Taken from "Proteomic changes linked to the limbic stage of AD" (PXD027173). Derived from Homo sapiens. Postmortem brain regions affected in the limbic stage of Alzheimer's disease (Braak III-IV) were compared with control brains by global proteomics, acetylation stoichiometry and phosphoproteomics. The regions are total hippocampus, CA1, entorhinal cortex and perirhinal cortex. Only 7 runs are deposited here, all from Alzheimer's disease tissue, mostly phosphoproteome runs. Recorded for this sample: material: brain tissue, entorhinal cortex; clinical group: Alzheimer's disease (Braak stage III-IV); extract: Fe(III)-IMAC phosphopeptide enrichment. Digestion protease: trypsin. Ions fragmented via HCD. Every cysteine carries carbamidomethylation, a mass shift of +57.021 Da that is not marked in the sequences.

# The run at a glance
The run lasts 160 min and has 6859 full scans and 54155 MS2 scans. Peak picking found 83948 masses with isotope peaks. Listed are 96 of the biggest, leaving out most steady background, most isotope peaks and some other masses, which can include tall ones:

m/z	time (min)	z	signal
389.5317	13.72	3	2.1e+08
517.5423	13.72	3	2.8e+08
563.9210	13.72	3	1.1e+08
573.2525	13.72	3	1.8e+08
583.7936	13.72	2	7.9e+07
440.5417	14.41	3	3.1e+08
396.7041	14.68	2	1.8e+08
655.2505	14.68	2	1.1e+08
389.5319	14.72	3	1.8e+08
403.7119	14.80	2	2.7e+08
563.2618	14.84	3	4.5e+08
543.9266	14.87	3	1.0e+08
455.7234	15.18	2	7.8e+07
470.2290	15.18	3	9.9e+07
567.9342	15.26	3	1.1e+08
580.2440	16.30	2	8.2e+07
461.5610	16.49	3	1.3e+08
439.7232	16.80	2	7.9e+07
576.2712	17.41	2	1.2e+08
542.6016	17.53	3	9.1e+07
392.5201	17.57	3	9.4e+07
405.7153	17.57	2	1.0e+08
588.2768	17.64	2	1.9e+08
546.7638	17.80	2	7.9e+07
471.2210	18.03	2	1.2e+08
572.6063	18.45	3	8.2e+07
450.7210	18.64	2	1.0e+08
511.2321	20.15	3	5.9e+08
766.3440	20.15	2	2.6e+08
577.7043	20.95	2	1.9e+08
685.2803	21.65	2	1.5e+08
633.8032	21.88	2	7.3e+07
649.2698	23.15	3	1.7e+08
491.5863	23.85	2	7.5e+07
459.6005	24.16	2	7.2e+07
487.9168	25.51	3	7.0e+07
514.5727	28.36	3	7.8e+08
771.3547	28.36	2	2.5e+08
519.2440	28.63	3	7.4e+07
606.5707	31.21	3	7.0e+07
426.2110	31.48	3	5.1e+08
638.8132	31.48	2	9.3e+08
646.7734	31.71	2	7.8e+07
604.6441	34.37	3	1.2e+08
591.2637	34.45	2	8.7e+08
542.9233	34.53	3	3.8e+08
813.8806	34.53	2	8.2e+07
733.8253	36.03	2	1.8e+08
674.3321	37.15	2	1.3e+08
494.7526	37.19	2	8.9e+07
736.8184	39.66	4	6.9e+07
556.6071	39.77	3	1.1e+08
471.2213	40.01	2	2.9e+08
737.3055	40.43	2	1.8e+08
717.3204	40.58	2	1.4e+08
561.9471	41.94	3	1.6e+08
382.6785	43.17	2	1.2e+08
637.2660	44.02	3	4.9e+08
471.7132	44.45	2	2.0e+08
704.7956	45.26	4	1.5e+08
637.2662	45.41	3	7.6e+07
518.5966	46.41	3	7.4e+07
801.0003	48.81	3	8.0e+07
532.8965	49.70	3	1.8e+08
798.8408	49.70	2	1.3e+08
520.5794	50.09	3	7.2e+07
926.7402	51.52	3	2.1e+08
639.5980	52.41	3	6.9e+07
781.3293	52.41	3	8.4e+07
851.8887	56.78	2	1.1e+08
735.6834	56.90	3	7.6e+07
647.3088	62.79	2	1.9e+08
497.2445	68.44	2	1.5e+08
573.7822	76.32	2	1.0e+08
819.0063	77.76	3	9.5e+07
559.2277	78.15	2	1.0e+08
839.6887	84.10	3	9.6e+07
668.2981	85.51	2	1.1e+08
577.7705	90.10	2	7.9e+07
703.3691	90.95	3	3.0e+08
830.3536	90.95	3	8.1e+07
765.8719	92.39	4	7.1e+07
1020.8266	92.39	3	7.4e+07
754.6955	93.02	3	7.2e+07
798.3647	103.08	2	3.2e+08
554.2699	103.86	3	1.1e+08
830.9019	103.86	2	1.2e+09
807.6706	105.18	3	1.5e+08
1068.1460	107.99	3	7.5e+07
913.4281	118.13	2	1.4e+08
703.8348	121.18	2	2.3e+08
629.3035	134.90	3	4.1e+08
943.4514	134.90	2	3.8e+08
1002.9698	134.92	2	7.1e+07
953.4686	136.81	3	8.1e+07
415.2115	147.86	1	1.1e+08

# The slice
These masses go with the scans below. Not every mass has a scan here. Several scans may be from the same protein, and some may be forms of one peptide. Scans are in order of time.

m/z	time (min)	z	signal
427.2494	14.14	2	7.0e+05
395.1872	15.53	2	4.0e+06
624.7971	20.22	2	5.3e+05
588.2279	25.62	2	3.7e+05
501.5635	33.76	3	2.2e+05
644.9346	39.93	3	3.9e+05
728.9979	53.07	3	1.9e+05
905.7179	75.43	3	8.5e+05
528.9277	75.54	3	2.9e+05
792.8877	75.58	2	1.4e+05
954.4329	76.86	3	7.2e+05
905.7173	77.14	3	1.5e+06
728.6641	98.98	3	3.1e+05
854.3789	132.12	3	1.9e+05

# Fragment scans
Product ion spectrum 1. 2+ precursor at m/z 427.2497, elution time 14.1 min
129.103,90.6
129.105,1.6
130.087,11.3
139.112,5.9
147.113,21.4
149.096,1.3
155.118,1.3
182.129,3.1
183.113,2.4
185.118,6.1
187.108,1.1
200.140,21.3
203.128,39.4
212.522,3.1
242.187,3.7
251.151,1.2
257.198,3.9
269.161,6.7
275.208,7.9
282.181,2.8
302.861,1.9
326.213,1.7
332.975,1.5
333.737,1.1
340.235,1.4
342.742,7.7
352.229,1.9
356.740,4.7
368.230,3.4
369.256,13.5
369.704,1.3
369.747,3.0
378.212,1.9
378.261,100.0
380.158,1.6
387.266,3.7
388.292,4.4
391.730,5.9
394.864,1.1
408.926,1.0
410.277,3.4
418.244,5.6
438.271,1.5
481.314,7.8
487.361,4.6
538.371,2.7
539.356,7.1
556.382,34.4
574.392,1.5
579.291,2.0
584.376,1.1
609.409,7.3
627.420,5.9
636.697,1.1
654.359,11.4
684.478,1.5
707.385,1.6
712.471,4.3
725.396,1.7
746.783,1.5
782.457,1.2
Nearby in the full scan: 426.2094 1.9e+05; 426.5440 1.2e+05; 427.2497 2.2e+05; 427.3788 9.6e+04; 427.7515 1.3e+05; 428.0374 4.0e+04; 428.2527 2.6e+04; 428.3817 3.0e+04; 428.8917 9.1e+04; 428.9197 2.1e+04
Peptide candidates:
* AKS(ph)VLKK	99%
From: Solute carrier family 2, facilitated glucose transporter member 1 (SLC2A1, P11166) (or a close relative)
Marked peaks: 378.261 is parent-98^2, 129.103 is y1-18, 556.382 is y5-98, 147.113 is y1, 200.140 is b2, 654.359 is y5, 130.087 is y1-17, 275.208 is y2, 481.314 is b5-98, 342.742 is y6-98^2, 609.409 is b6-98, 269.161 is b3-98, 391.730 is y6^2, 418.244 is parent-18^2, 487.361 is y4, 388.292 is y3, 257.198 is y2-18, 242.187 is LK internal, 368.230 is b4-98, 182.129 is b2-18, 183.113 is b2-17, 579.291 is b5, 707.385 is b6, 380.158 is S(ph)VL internal, 684.478 is y6-98, 782.457 is y6

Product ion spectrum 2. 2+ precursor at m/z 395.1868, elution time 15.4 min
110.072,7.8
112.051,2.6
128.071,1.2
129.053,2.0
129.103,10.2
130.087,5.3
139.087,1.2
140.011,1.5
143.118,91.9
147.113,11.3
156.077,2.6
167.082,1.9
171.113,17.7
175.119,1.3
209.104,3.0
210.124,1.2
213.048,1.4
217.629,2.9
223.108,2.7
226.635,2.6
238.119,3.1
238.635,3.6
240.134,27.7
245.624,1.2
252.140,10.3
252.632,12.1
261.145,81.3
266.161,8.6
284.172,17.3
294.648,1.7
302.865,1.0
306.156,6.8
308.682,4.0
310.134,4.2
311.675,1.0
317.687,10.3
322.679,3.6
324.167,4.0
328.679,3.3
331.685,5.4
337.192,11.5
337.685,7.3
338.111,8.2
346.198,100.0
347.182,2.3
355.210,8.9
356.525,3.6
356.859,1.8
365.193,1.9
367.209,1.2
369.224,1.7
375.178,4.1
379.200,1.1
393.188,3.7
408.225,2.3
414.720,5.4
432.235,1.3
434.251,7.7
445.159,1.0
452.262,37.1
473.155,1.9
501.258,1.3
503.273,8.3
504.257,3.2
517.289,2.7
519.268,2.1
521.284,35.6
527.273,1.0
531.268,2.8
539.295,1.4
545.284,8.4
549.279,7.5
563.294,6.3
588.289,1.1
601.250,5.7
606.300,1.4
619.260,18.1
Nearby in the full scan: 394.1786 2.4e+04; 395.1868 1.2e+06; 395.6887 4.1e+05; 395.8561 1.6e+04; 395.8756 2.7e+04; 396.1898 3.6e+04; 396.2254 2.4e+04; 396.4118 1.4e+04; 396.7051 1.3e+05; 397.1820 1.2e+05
Peptide candidates:
* GIS(ph)PAHK	99%
From: Oxysterol-binding protein-related protein 6 (OSBPL6, Q9BZF3)
Marked peaks: 346.198 is parent-98^2, 143.118 is a2, 261.145 is y5-98^2, 452.262 is y4, 521.284 is y5-98, 240.134 is b3-98, 619.260 is y5, 171.113 is b2, 284.172 is y2, 147.113 is y1, 317.687 is y6-98^2, 129.103 is y1-18, 355.210 is y3, 266.161 is y2-18, 545.284 is b6-98, 338.111 is b3, 110.072 is imm H, 434.251 is y4-18, 306.156 is PAH internal, 601.250 is y5-18, 130.087 is y1-17, 310.134 is y5^2, 209.104 is AH internal, 226.635 is y4^2, 408.225 is b5-98, 473.155 is S(ph)PAH internal

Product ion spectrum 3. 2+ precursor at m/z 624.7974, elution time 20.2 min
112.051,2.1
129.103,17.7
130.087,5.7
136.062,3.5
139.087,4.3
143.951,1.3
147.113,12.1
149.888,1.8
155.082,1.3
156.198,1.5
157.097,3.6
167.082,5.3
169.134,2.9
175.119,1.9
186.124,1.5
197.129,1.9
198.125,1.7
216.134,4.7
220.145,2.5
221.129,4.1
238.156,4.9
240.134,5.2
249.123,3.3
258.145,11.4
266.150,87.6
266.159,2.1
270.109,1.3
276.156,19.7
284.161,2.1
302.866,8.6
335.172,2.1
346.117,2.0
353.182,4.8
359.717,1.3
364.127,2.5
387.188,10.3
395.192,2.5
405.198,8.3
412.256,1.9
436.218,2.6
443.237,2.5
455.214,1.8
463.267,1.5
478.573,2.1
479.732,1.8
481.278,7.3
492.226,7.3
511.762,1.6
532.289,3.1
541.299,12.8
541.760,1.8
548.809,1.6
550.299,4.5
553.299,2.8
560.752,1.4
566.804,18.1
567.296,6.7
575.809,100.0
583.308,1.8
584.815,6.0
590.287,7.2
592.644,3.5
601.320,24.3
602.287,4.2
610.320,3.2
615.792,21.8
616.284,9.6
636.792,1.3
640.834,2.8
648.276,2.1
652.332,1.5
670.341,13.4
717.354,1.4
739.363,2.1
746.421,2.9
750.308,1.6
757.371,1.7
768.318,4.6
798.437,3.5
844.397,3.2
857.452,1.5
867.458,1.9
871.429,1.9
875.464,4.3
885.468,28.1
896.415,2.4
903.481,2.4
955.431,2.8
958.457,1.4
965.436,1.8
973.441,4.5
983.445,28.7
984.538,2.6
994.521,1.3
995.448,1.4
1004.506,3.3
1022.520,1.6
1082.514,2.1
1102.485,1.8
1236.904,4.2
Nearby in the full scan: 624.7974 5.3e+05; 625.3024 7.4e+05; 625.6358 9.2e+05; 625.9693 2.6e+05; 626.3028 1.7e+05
Peptide candidates:
* KFVS(ph)KSSEEK	80%
* KFVSKS(ph)SEEK	15%
From: Arf-GAP with coiled-coil, ANK repeat and PH domain-containing protein 2 (ACAP2, Q15057)
Marked peaks, taking the likeliest candidate: 575.809 is parent-98^2, 615.792 is parent-18^2, 276.156 is y2, 129.103 is y1-18, 147.113 is y1, 258.145 is y2-18, 387.188 is y3-18, 616.284 is parent-17^2, 405.198 is y3, 492.226 is y4, 130.087 is y1-17, 973.441 is b8, 875.464 is b8-98, 1004.506 is b9-98, 844.397 is b7, 746.421 is b7-98, 955.431 is b8-18, 1102.485 is b9, 757.371 is b6, 1022.520 is y9-98, 511.762 is y9-98^2, 560.752 is y9^2

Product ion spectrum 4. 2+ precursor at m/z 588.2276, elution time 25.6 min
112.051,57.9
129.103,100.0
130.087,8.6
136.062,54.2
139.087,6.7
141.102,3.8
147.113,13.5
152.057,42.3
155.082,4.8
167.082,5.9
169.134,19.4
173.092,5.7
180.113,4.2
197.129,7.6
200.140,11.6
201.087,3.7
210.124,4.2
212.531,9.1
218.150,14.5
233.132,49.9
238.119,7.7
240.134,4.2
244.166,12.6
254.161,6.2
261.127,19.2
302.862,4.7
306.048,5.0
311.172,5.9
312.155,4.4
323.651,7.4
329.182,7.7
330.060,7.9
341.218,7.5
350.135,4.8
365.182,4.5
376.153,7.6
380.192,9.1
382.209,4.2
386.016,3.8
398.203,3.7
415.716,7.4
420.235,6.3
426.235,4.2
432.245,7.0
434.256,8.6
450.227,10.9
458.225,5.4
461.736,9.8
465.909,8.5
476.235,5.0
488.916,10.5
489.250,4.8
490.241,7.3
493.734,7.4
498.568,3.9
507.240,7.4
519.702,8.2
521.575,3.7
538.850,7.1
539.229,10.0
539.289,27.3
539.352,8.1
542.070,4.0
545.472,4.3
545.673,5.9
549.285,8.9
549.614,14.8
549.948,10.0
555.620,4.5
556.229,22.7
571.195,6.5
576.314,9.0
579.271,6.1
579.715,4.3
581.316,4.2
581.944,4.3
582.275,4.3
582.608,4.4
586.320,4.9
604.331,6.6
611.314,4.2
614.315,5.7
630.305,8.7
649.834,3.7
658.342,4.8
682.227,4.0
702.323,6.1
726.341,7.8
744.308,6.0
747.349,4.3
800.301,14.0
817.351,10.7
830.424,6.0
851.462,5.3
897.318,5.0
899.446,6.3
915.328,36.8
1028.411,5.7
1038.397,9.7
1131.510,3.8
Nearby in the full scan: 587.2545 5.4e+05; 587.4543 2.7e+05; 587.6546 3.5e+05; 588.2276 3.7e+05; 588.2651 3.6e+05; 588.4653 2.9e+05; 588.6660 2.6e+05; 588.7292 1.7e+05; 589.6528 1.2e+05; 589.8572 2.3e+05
Peptide candidates:
* M(ox)LDTQCS(ph)PK	99%
From: Brefeldin A-inhibited guanine nucleotide-exchange protein 3 (ARFGEF3, Q5TH69)
Marked peaks: 129.103 is y1-18, 233.132 is a2, 915.328 is y7, 556.229 is parent-64^2, 261.127 is b2, 800.301 is y6, 147.113 is y1, 244.166 is y2, 817.351 is y7-98, 130.087 is y1-17, 197.129 is b2-64, 376.153 is b3, 571.195 is y4, 702.323 is y6-98, 1028.411 is y8, 458.225 is LDTQ internal, 897.318 is y7-18, 312.155 is b3-64, 579.715 is parent-17^2, 682.227 is y5-17

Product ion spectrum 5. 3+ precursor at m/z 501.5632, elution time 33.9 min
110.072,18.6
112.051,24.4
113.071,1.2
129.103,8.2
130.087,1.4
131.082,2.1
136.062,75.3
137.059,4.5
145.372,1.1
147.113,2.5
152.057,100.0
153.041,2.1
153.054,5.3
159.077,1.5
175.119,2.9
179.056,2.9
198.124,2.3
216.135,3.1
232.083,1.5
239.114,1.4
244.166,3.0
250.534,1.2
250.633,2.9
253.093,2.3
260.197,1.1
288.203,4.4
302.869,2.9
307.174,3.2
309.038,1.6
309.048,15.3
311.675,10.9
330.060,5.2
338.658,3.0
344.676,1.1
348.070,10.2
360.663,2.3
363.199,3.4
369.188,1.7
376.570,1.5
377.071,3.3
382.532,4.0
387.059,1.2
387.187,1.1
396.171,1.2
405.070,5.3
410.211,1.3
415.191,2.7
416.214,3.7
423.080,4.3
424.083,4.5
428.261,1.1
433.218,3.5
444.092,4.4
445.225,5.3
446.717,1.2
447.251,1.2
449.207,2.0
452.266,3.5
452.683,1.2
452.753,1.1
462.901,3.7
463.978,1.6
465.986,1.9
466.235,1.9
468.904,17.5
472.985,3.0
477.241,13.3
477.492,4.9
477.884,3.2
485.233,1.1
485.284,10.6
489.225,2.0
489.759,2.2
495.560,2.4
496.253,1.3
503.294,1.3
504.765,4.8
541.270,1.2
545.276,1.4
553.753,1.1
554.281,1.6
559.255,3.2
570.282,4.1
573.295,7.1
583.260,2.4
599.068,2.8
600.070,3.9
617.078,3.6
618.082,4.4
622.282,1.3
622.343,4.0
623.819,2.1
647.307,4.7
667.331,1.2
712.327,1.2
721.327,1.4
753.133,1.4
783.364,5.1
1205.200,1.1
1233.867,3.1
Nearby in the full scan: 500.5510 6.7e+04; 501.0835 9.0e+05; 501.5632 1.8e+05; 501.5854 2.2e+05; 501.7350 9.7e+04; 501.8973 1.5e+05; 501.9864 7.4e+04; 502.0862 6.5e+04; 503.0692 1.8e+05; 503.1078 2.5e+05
Peptide candidates:
* ASTHDSLAHGAS(ph)LR	99%
From: Spermatogenesis-associated protein 2 (SPATA2, Q9UM82)
Marked peaks: 110.072 is imm H, 468.904 is parent-98^3, 311.675 is y6-98^2, 485.284 is y5-98, 573.295 is y11-98^2, 783.364 is b8, 504.765 is y10-98^2, 288.203 is y2, 622.343 is y6-98, 559.255 is b12-98^2, 477.884 is y13^3, 175.119 is y1, 415.191 is y11^3, 495.560 is parent-18^3, 583.260 is y5, 360.663 is y6^2, 131.082 is a2, 623.819 is y12-98^2, 489.225 is b10^2, 159.077 is b2, 622.282 is y11^2, 447.251 is y9-98^2, 667.331 is y13-98^2, 712.327 is b7, 387.187 is DSLA internal, 553.753 is y10^2, 428.261 is y4-98

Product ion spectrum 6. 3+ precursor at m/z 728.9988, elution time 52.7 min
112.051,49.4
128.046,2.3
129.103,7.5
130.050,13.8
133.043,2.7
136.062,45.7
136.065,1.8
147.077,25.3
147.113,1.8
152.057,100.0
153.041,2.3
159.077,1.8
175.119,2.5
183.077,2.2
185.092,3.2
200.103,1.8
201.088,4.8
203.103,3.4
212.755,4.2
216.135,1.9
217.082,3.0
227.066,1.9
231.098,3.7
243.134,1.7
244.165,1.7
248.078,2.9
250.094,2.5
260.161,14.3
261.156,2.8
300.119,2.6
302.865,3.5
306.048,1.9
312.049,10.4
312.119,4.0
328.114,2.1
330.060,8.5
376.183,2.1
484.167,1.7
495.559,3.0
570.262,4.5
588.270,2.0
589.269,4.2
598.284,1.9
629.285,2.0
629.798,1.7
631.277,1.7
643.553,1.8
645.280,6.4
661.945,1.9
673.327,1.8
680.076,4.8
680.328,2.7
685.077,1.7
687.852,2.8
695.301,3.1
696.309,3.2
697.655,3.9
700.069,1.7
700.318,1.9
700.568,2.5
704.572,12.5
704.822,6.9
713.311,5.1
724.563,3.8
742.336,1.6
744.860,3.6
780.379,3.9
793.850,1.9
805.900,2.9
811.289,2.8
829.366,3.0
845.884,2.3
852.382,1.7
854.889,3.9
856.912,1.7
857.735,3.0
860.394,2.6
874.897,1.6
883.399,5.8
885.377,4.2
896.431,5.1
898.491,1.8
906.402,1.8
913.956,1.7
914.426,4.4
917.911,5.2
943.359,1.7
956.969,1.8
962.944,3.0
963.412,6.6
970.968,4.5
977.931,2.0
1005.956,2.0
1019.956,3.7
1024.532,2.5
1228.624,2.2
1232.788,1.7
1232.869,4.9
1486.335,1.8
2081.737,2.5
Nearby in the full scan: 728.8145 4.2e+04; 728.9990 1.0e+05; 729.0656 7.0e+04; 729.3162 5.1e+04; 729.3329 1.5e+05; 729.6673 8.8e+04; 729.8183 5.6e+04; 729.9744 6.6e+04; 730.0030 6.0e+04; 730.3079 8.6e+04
Peptide candidates: unassigned

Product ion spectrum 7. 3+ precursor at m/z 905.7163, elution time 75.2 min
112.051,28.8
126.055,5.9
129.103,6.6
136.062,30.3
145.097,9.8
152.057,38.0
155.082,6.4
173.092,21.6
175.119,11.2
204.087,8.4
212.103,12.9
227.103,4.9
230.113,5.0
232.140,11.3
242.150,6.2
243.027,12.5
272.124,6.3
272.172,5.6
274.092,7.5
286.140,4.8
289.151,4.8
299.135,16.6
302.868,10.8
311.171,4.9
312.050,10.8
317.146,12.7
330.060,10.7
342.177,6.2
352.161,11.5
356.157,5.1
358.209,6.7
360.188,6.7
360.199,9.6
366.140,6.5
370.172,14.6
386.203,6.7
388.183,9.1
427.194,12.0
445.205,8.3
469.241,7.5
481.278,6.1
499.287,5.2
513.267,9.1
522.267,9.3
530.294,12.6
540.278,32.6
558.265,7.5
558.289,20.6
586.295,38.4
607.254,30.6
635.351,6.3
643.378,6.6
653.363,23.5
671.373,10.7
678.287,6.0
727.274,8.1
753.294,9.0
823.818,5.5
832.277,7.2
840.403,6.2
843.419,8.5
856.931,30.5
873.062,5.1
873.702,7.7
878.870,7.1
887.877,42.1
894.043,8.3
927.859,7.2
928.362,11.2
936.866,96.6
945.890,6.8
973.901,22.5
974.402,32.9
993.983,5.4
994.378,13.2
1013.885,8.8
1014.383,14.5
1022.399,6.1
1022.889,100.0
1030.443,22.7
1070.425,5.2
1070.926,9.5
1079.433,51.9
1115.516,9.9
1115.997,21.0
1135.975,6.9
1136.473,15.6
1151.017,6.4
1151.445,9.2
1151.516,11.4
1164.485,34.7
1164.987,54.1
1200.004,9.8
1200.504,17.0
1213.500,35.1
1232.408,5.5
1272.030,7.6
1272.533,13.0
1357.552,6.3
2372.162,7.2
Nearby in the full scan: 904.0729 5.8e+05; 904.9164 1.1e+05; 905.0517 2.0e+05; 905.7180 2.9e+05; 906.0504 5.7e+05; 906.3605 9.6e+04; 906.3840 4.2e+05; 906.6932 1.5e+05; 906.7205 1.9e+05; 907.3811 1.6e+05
Peptide candidates:
* ATGSAGLLGDPECEGSPPEHS(ph)PEQGR	99%
From: Brefeldin A-inhibited guanine nucleotide-exchange protein 3 (ARFGEF3, Q5TH69)
Marked peaks: 1022.889 is y18^2, 936.866 is y16^2, 1164.987 is y21^2 iso1, 1079.433 is y19^2, 887.877 is y16-98^2, 586.295 is y5, 1213.500 is y10, 1164.485 is y21^2, 974.402 is y18-98^2 iso1, 540.278 is b7-18, 607.254 is y10^2, 653.363 is b8-18, 1030.443 is y19-98^2, 973.901 is y18-98^2, 173.092 is b2, 558.289 is b7, 1200.504 is y22^2 iso1, 299.135 is b4-18, 1136.473 is y20^2 iso1, 370.172 is b5-18, 1014.383 is y18-17^2, 994.378 is y17^2, 1272.533 is y24^2 iso1, 212.103 is b3-18, 317.146 is b4, 530.294 is a7, 427.194 is b6-18, 1151.516 is y22-98^2 iso1, 232.140 is y2, 928.362 is y16-18^2 iso1, 175.119 is y1, 671.373 is b8, 1115.516 is y10-98, 145.097 is a2, 1200.004 is y22^2, 360.199 is y3, 1070.926 is y19-17^2, 388.183 is b5, 753.294 is y6, 1013.885 is y18-18^2, 843.419 is b10, 445.205 is b6, 1272.030 is y24^2, 558.265 is y10-98^2, 927.859 is y16-18^2, 1135.975 is y20^2, 360.188 is a5, 643.378 is a8, 155.082 is b2-18, 1151.017 is y22-98^2, 1357.552 is y12, 242.150 is AGL internal, 823.818 is y14^2, 1070.425 is y19-18^2, 873.062 is parent-98^3, 230.113 is b3, 227.103 is PE internal, 286.140 is LGD internal, 289.151 is a4

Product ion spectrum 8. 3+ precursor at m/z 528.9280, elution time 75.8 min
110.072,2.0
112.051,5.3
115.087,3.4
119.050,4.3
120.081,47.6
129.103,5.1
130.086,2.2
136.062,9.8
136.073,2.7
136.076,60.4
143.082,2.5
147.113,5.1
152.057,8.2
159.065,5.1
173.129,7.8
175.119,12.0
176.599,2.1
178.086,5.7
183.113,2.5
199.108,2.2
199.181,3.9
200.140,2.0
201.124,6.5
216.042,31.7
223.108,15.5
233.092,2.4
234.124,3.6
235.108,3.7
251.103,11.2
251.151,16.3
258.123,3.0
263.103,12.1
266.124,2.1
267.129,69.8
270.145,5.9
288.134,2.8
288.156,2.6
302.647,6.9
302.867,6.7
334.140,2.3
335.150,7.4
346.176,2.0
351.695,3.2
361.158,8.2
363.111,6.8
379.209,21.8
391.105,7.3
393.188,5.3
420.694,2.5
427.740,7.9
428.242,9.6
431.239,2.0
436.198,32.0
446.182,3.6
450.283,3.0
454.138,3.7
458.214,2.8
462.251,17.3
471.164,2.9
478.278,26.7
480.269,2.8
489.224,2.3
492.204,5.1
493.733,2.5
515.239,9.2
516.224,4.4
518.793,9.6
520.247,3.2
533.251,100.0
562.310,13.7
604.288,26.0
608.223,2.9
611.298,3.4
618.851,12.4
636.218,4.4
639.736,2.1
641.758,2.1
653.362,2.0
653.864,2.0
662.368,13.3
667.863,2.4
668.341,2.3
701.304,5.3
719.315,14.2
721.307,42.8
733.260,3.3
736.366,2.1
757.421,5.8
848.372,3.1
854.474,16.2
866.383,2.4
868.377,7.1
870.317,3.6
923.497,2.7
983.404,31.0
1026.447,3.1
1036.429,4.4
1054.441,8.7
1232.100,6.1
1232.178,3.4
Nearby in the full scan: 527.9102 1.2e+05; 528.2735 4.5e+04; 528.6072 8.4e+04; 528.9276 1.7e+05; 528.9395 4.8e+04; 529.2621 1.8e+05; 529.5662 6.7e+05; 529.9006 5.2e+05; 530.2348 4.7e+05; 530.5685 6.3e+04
Peptide candidates:
* YSISLS(ph)PPEQQKK	99%
From: Arf-GAP with coiled-coil, ANK repeat and PH domain-containing protein 2 (ACAP2, Q15057)
Marked peaks: 136.076 is imm Y, 462.251 is y8-98^2, 854.474 is y7, 223.108 is a2, 562.310 is y10-98^2, 662.368 is y12-98^2, 618.851 is y11-98^2, 251.103 is b2, 518.793 is y9-98^2, 1054.441 is b9, 427.740 is y7^2, 270.145 is SIS-18 internal, 757.421 is y6, 129.103 is y1-18, 147.113 is y1, 611.298 is y10^2, 923.497 is y8-98, 288.156 is SIS internal, 233.092 is b2-18, 130.086 is y1-17, 346.176 is b3-18

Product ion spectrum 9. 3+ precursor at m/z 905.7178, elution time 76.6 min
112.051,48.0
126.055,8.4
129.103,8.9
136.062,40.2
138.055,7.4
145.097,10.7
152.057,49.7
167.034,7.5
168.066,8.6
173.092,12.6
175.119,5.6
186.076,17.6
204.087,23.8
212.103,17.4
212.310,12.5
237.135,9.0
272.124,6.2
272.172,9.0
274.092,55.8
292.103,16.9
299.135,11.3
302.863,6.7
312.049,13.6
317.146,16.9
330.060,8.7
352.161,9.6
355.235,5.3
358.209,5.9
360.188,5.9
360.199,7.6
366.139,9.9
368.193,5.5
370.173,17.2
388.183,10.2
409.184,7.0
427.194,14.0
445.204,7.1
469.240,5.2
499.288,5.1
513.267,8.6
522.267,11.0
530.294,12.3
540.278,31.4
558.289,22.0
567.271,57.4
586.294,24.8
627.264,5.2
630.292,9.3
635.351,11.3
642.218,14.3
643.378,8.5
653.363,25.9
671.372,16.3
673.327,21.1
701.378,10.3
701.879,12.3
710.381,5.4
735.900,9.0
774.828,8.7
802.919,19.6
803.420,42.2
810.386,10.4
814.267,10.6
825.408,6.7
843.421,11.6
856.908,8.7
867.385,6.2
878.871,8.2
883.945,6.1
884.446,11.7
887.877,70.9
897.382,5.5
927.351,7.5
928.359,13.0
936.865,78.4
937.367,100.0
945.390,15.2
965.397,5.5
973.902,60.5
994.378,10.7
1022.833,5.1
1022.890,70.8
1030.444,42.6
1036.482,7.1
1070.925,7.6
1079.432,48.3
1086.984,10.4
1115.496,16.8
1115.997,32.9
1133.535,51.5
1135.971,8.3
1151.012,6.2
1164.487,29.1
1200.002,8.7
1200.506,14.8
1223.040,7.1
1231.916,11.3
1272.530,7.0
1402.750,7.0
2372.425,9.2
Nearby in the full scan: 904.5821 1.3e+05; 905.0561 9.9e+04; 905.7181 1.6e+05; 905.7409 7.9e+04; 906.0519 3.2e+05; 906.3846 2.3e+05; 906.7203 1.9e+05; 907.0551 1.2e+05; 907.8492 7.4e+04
Same precursor as scan 7. A modification may sit on another residue here, which would move the fragments between the two sites. Shared peaks include that scan's y5, y16^2, y17^2, y18^2, y19^2, y20^2, y21^2 and y22^2.
Peptide candidates:
* ATGSAGLLGDPECEGS(ph)PPEHSPEQGR	99%
From: Brefeldin A-inhibited guanine nucleotide-exchange protein 3 (ARFGEF3, Q5TH69)
Marked peaks: 937.367 is y16^2 iso1, 936.865 is y16^2, 887.877 is y16-98^2, 1022.890 is y18^2, 973.902 is y18-98^2, 567.271 is y10^2, 1133.535 is y10, 1079.432 is y19^2, 1030.444 is y19-98^2, 1115.997 is y21-98^2 iso1, 540.278 is b7-18, 1164.487 is y21^2, 653.363 is b8-18, 586.294 is y5, 558.289 is b7, 673.327 is y6, 212.103 is b3-18, 370.173 is b5-18, 317.146 is b4, 1115.496 is y21-98^2, 671.372 is b8, 945.390 is y17-98^2, 1200.506 is y22^2 iso1, 427.194 is b6-18, 928.359 is y16-17^2, 173.092 is b2, 530.294 is a7, 843.421 is b10, 299.135 is b4-18, 145.097 is a2, 994.378 is y17^2, 810.386 is y7, 1086.984 is y20-98^2, 388.183 is b5, 630.292 is y12-98^2, 774.828 is y14-98^2, 1200.002 is y22^2, 643.378 is a8, 1135.971 is y20^2, 360.199 is y3, 1070.925 is y19-17^2, 1223.040 is y24-98^2, 445.204 is b6, 1036.482 is y9, 825.408 is b10-18, 1151.012 is y22-98^2, 360.188 is a5, 175.119 is y1, 710.381 is b9-18, 355.235 is AGLL internal

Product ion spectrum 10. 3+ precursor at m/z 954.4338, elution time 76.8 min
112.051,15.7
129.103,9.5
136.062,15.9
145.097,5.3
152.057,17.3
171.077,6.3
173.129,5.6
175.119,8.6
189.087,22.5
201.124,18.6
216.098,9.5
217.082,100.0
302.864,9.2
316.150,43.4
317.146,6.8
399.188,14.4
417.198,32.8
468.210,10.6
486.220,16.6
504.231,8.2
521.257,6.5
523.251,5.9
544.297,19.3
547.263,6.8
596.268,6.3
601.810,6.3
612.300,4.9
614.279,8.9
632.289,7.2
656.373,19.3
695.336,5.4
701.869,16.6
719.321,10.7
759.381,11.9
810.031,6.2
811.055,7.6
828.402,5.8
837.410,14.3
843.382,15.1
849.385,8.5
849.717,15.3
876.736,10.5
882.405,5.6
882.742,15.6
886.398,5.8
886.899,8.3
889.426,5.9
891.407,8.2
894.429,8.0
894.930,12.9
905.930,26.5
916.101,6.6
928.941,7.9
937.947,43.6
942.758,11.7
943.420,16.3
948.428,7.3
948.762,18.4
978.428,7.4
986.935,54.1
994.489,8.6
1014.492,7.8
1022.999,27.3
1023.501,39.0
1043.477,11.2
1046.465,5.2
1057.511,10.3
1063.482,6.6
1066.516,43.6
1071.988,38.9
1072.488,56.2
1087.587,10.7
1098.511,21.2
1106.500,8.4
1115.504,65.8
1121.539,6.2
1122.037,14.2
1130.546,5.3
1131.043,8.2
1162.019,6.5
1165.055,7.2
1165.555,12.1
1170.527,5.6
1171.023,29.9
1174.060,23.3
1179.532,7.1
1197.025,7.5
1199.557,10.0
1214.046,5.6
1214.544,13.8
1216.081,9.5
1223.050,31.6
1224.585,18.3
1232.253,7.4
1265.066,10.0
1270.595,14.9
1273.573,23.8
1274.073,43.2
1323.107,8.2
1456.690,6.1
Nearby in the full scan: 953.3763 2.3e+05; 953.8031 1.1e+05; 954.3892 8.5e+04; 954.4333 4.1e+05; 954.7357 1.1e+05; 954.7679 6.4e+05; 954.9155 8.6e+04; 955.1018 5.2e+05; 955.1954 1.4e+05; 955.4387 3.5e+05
Peptide candidates:
* SEVTSQSGLSNS(ph)SDSLDSSTRPPSVTR	55%
* SEVTSQSGLSNSS(ph)DSLDSSTRPPSVTR	45%
From: Disks large-associated protein 4 (DLGAP4, Q9Y2H0)
Marked peaks, taking the likeliest candidate: 217.082 is b2, 1115.504 is y21^2, 1072.488 is b11-18, 986.935 is y18^2, 1066.516 is y21-98^2, 937.947 is y18-98^2, 316.150 is b3, 1274.073 is y24^2 iso1, 1023.501 is y20-98^2 iso1, 1071.988 is y20^2, 417.198 is b4, 1223.050 is y23^2, 1171.023 is y22-17^2, 1022.999 is y20-98^2, 1273.573 is y24^2, 1174.060 is y23-98^2, 189.087 is a2, 544.297 is y10^2, 656.373 is y6, 201.124 is VT internal, 948.762 is parent-17^3, 1224.585 is y24-98^2, 486.220 is b5-18, 701.869 is y13^2, 943.420 is y17^2, 882.742 is y25^3 iso1, 849.717 is y24^3 iso1, 399.188 is b4-18, 837.410 is y16-98^2, 1214.544 is y23-17^2, 894.930 is y17-98^2 iso1, 759.381 is y14^2, 1043.477 is y19^2, 1087.587 is y10, 719.321 is b7, 1265.066 is y24-17^2, 216.098 is SQ internal, 614.279 is b6-18, 175.119 is y1, 994.489 is y19-98^2, 849.385 is y24^3, 1106.500 is y21-18^2, 886.899 is y16^2 iso1, 1323.107 is y25^2, 504.231 is b5, 1131.043 is y22-98^2 iso1, 894.429 is y17-98^2, 978.428 is y18-17^2, 948.428 is parent-18^3, 632.289 is b6, 1179.532 is y22^2, 317.146 is TSQ internal, 1063.482 is y20-17^2, 601.810 is y11^2, 889.426 is b9, 886.398 is y16^2, 882.405 is y25^3, 173.129 is VT-28 internal, 1214.046 is y23-18^2, 1170.527 is y22-18^2, 1130.546 is y22-98^2

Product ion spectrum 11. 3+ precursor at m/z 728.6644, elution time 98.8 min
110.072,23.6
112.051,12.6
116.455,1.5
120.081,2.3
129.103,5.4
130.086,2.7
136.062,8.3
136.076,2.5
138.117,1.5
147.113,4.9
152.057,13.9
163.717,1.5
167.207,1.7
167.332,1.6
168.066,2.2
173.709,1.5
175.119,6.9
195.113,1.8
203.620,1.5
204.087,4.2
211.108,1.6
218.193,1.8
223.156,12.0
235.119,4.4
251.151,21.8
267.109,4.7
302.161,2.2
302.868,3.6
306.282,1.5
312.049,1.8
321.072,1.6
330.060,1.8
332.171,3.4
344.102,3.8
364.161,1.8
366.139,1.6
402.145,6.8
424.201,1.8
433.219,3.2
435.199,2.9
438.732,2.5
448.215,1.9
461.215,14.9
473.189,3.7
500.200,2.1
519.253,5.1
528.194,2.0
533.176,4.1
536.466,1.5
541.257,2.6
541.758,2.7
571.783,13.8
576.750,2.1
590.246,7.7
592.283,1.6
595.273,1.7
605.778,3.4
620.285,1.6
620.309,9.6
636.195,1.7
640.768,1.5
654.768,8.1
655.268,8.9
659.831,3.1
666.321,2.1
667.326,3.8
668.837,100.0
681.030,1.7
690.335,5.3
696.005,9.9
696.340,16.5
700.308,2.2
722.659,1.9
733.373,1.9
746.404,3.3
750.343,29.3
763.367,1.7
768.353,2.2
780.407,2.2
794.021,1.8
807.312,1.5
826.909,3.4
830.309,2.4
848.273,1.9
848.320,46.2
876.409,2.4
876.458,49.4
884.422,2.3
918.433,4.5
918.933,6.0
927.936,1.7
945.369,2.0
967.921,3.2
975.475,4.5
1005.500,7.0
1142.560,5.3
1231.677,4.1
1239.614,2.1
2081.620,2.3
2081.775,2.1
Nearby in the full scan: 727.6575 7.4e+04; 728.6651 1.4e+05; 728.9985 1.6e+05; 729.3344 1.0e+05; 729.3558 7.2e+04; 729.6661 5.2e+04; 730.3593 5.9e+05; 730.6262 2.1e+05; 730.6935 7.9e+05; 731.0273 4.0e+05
Peptide candidates:
* HLS(ph)DSLDPPHEPLFAGTDR	90%
* HLSDS(ph)LDPPHEPLFAGTDR	5%
From: Disks large-associated protein 4 (DLGAP4, Q9Y2H0)
Marked peaks, taking the likeliest candidate: 668.837 is y12^2, 876.458 is y8, 848.320 is b7, 750.343 is b7-98, 110.072 is imm H, 251.151 is b2, 696.340 is parent-98^3 iso1, 461.215 is PPHE internal, 571.783 is y10^2, 223.156 is a2, 696.005 is parent-98^3, 620.309 is y11^2, 655.268 is b11^2 iso1, 654.768 is b11^2, 590.246 is b10^2, 1005.500 is y9, 175.119 is y1, 918.933 is y17-98^2 iso1, 1142.560 is y10, 519.253 is y5, 267.109 is HE internal, 918.433 is y17-98^2, 235.119 is PH internal, 533.176 is b4, 473.189 is b8^2, 605.778 is b11-98^2, 332.171 is PPH internal, 659.831 is y12-18^2, 435.199 is b4-98, 541.758 is b10-98^2 iso1, 541.257 is b10-98^2, 438.732 is y8^2, 830.309 is b7-18, 120.081 is imm F, 1239.614 is y11, 666.321 is y6, 945.369 is b8, 448.215 is y4, 722.659 is parent-18^3, 424.201 is b8-98^2, 364.161 is PHE internal, 195.113 is PP internal

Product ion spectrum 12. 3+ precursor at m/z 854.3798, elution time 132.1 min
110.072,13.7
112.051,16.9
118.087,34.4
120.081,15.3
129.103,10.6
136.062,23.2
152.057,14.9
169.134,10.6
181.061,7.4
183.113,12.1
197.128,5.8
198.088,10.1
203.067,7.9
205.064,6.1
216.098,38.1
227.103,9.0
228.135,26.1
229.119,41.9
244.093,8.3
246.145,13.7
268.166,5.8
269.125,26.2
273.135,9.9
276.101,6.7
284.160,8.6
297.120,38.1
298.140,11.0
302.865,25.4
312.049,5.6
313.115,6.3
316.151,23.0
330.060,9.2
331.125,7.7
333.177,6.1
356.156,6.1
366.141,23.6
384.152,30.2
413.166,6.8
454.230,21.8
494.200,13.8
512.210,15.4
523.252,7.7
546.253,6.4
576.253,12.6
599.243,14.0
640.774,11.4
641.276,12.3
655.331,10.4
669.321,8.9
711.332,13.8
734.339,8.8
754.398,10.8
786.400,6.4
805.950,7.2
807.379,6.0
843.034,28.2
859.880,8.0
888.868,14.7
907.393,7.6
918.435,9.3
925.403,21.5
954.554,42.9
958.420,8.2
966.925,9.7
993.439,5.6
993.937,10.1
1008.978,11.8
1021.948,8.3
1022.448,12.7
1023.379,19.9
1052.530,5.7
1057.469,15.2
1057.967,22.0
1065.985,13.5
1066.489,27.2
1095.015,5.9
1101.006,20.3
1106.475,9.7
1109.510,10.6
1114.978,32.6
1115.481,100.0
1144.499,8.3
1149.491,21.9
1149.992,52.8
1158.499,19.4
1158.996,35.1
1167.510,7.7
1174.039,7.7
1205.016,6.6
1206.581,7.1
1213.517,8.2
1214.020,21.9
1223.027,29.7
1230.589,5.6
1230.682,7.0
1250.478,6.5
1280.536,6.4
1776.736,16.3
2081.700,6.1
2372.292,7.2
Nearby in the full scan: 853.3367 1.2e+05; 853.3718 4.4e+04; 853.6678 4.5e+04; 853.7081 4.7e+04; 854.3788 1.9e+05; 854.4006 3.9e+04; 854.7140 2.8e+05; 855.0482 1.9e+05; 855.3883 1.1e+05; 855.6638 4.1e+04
Peptide candidates:
* (pyro)-QGGASQSDKT(ph)PEELFHPLGADSQV	85%
* (pyro)-QGGASQS(ph)DKTPEELFHPLGADSQV	10%
From: Solute carrier family 2, facilitated glucose transporter member 1 (SLC2A1, P11166)
Marked peaks, taking the likeliest candidate: 1149.992 is b22-17^2, 229.119 is y2-17, 297.120 is b4, 216.098 is SQ internal, 1158.996 is b22^2 iso1, 118.087 is y1, 1114.978 is b21^2, 384.152 is b5, 1066.489 is b21-98^2 iso1, 269.125 is a4, 228.135 is y2-18, 366.141 is b5-18, 316.151 is y3-17, 1057.967 is b20^2 iso1, 1149.491 is b22-18^2, 1214.020 is b23-17^2, 454.230 is PLGAD internal, 925.403 is b10-98, 1023.379 is b10, 1158.499 is b22^2, 512.210 is b6, 120.081 is imm F, 1057.469 is b20^2, 599.243 is b7, 494.200 is b6-18, 110.072 is imm H, 246.145 is y2, 1065.985 is b21-98^2, 1022.448 is b11-98, 641.276 is b13-98^2 iso1, 640.774 is b13-98^2, 1109.510 is b22-98^2, 198.088 is a3, 993.937 is b18^2 iso1, 1106.475 is b21-17^2, 227.103 is PE internal, 1021.948 is b19^2, 244.093 is GAD internal, 1213.517 is b23-18^2, 203.067 is SD internal, 331.125 is QSD internal, 786.400 is y8, 1280.536 is b13-98, 313.115 is QSD-18 internal, 333.177 is y3, 356.156 is a5, 268.166 is PLG internal, 993.439 is b18^2

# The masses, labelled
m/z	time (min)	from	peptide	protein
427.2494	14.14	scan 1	AKS(ph)VLKK	SLC2A1 (or a close relative)
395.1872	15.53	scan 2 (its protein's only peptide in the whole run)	GIS(ph)PAHK	OSBPL6 (rests on one peptide)
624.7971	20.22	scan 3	KFVS(ph)KSSEEK (site uncertain)	ACAP2
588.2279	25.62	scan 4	M(ox)LDTQCS(ph)PK	ARFGEF3
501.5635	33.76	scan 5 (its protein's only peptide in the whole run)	ASTHDSLAHGAS(ph)LR	SPATA2 (rests on one peptide)
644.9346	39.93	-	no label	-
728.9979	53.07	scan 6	no label	-
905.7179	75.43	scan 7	ATGSAGLLGDPECEGSPPEHS(ph)PEQGR	ARFGEF3
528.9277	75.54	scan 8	YSISLS(ph)PPEQQKK	ACAP2
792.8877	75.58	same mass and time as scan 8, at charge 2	YSISLS(ph)PPEQQKK	ACAP2
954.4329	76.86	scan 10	SEVTSQSGLSNS(ph)SDSLDSSTRPPSVTR (site uncertain)	DLGAP4
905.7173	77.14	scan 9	ATGSAGLLGDPECEGS(ph)PPEHSPEQGR	ARFGEF3
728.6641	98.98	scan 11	HLS(ph)DSLDPPHEPLFAGTDR (site uncertain)	DLGAP4
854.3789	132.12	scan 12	(pyro)-QGGASQSDKT(ph)PEELFHPLGADSQV (site uncertain)	SLC2A1

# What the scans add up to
- Scans 1 and 12: 2 peptides of Solute carrier family 2, facilitated glucose transporter member 1 (SLC2A1, P11166). These scans cover residues 224-230 and 469-492 of its 492 residues. 1 of the peptides could also come from a close relative.
- Scans 3 and 8: 2 peptides of Arf-GAP with coiled-coil, ANK repeat and PH domain-containing protein 2 (ACAP2, Q15057). These scans cover residues 516-537 of its 778 residues.
- Scans 4, 7 and 9: 2 peptides of Brefeldin A-inhibited guanine nucleotide-exchange protein 3 (ARFGEF3, Q5TH69). These scans cover residues 1046-1071 and 1670-1678 of its 2177 residues.
- Scans 10 and 11: 2 peptides of Disks large-associated protein 4 (DLGAP4, Q9Y2H0). These scans cover residues 11-29 and 597-623 of its 992 residues.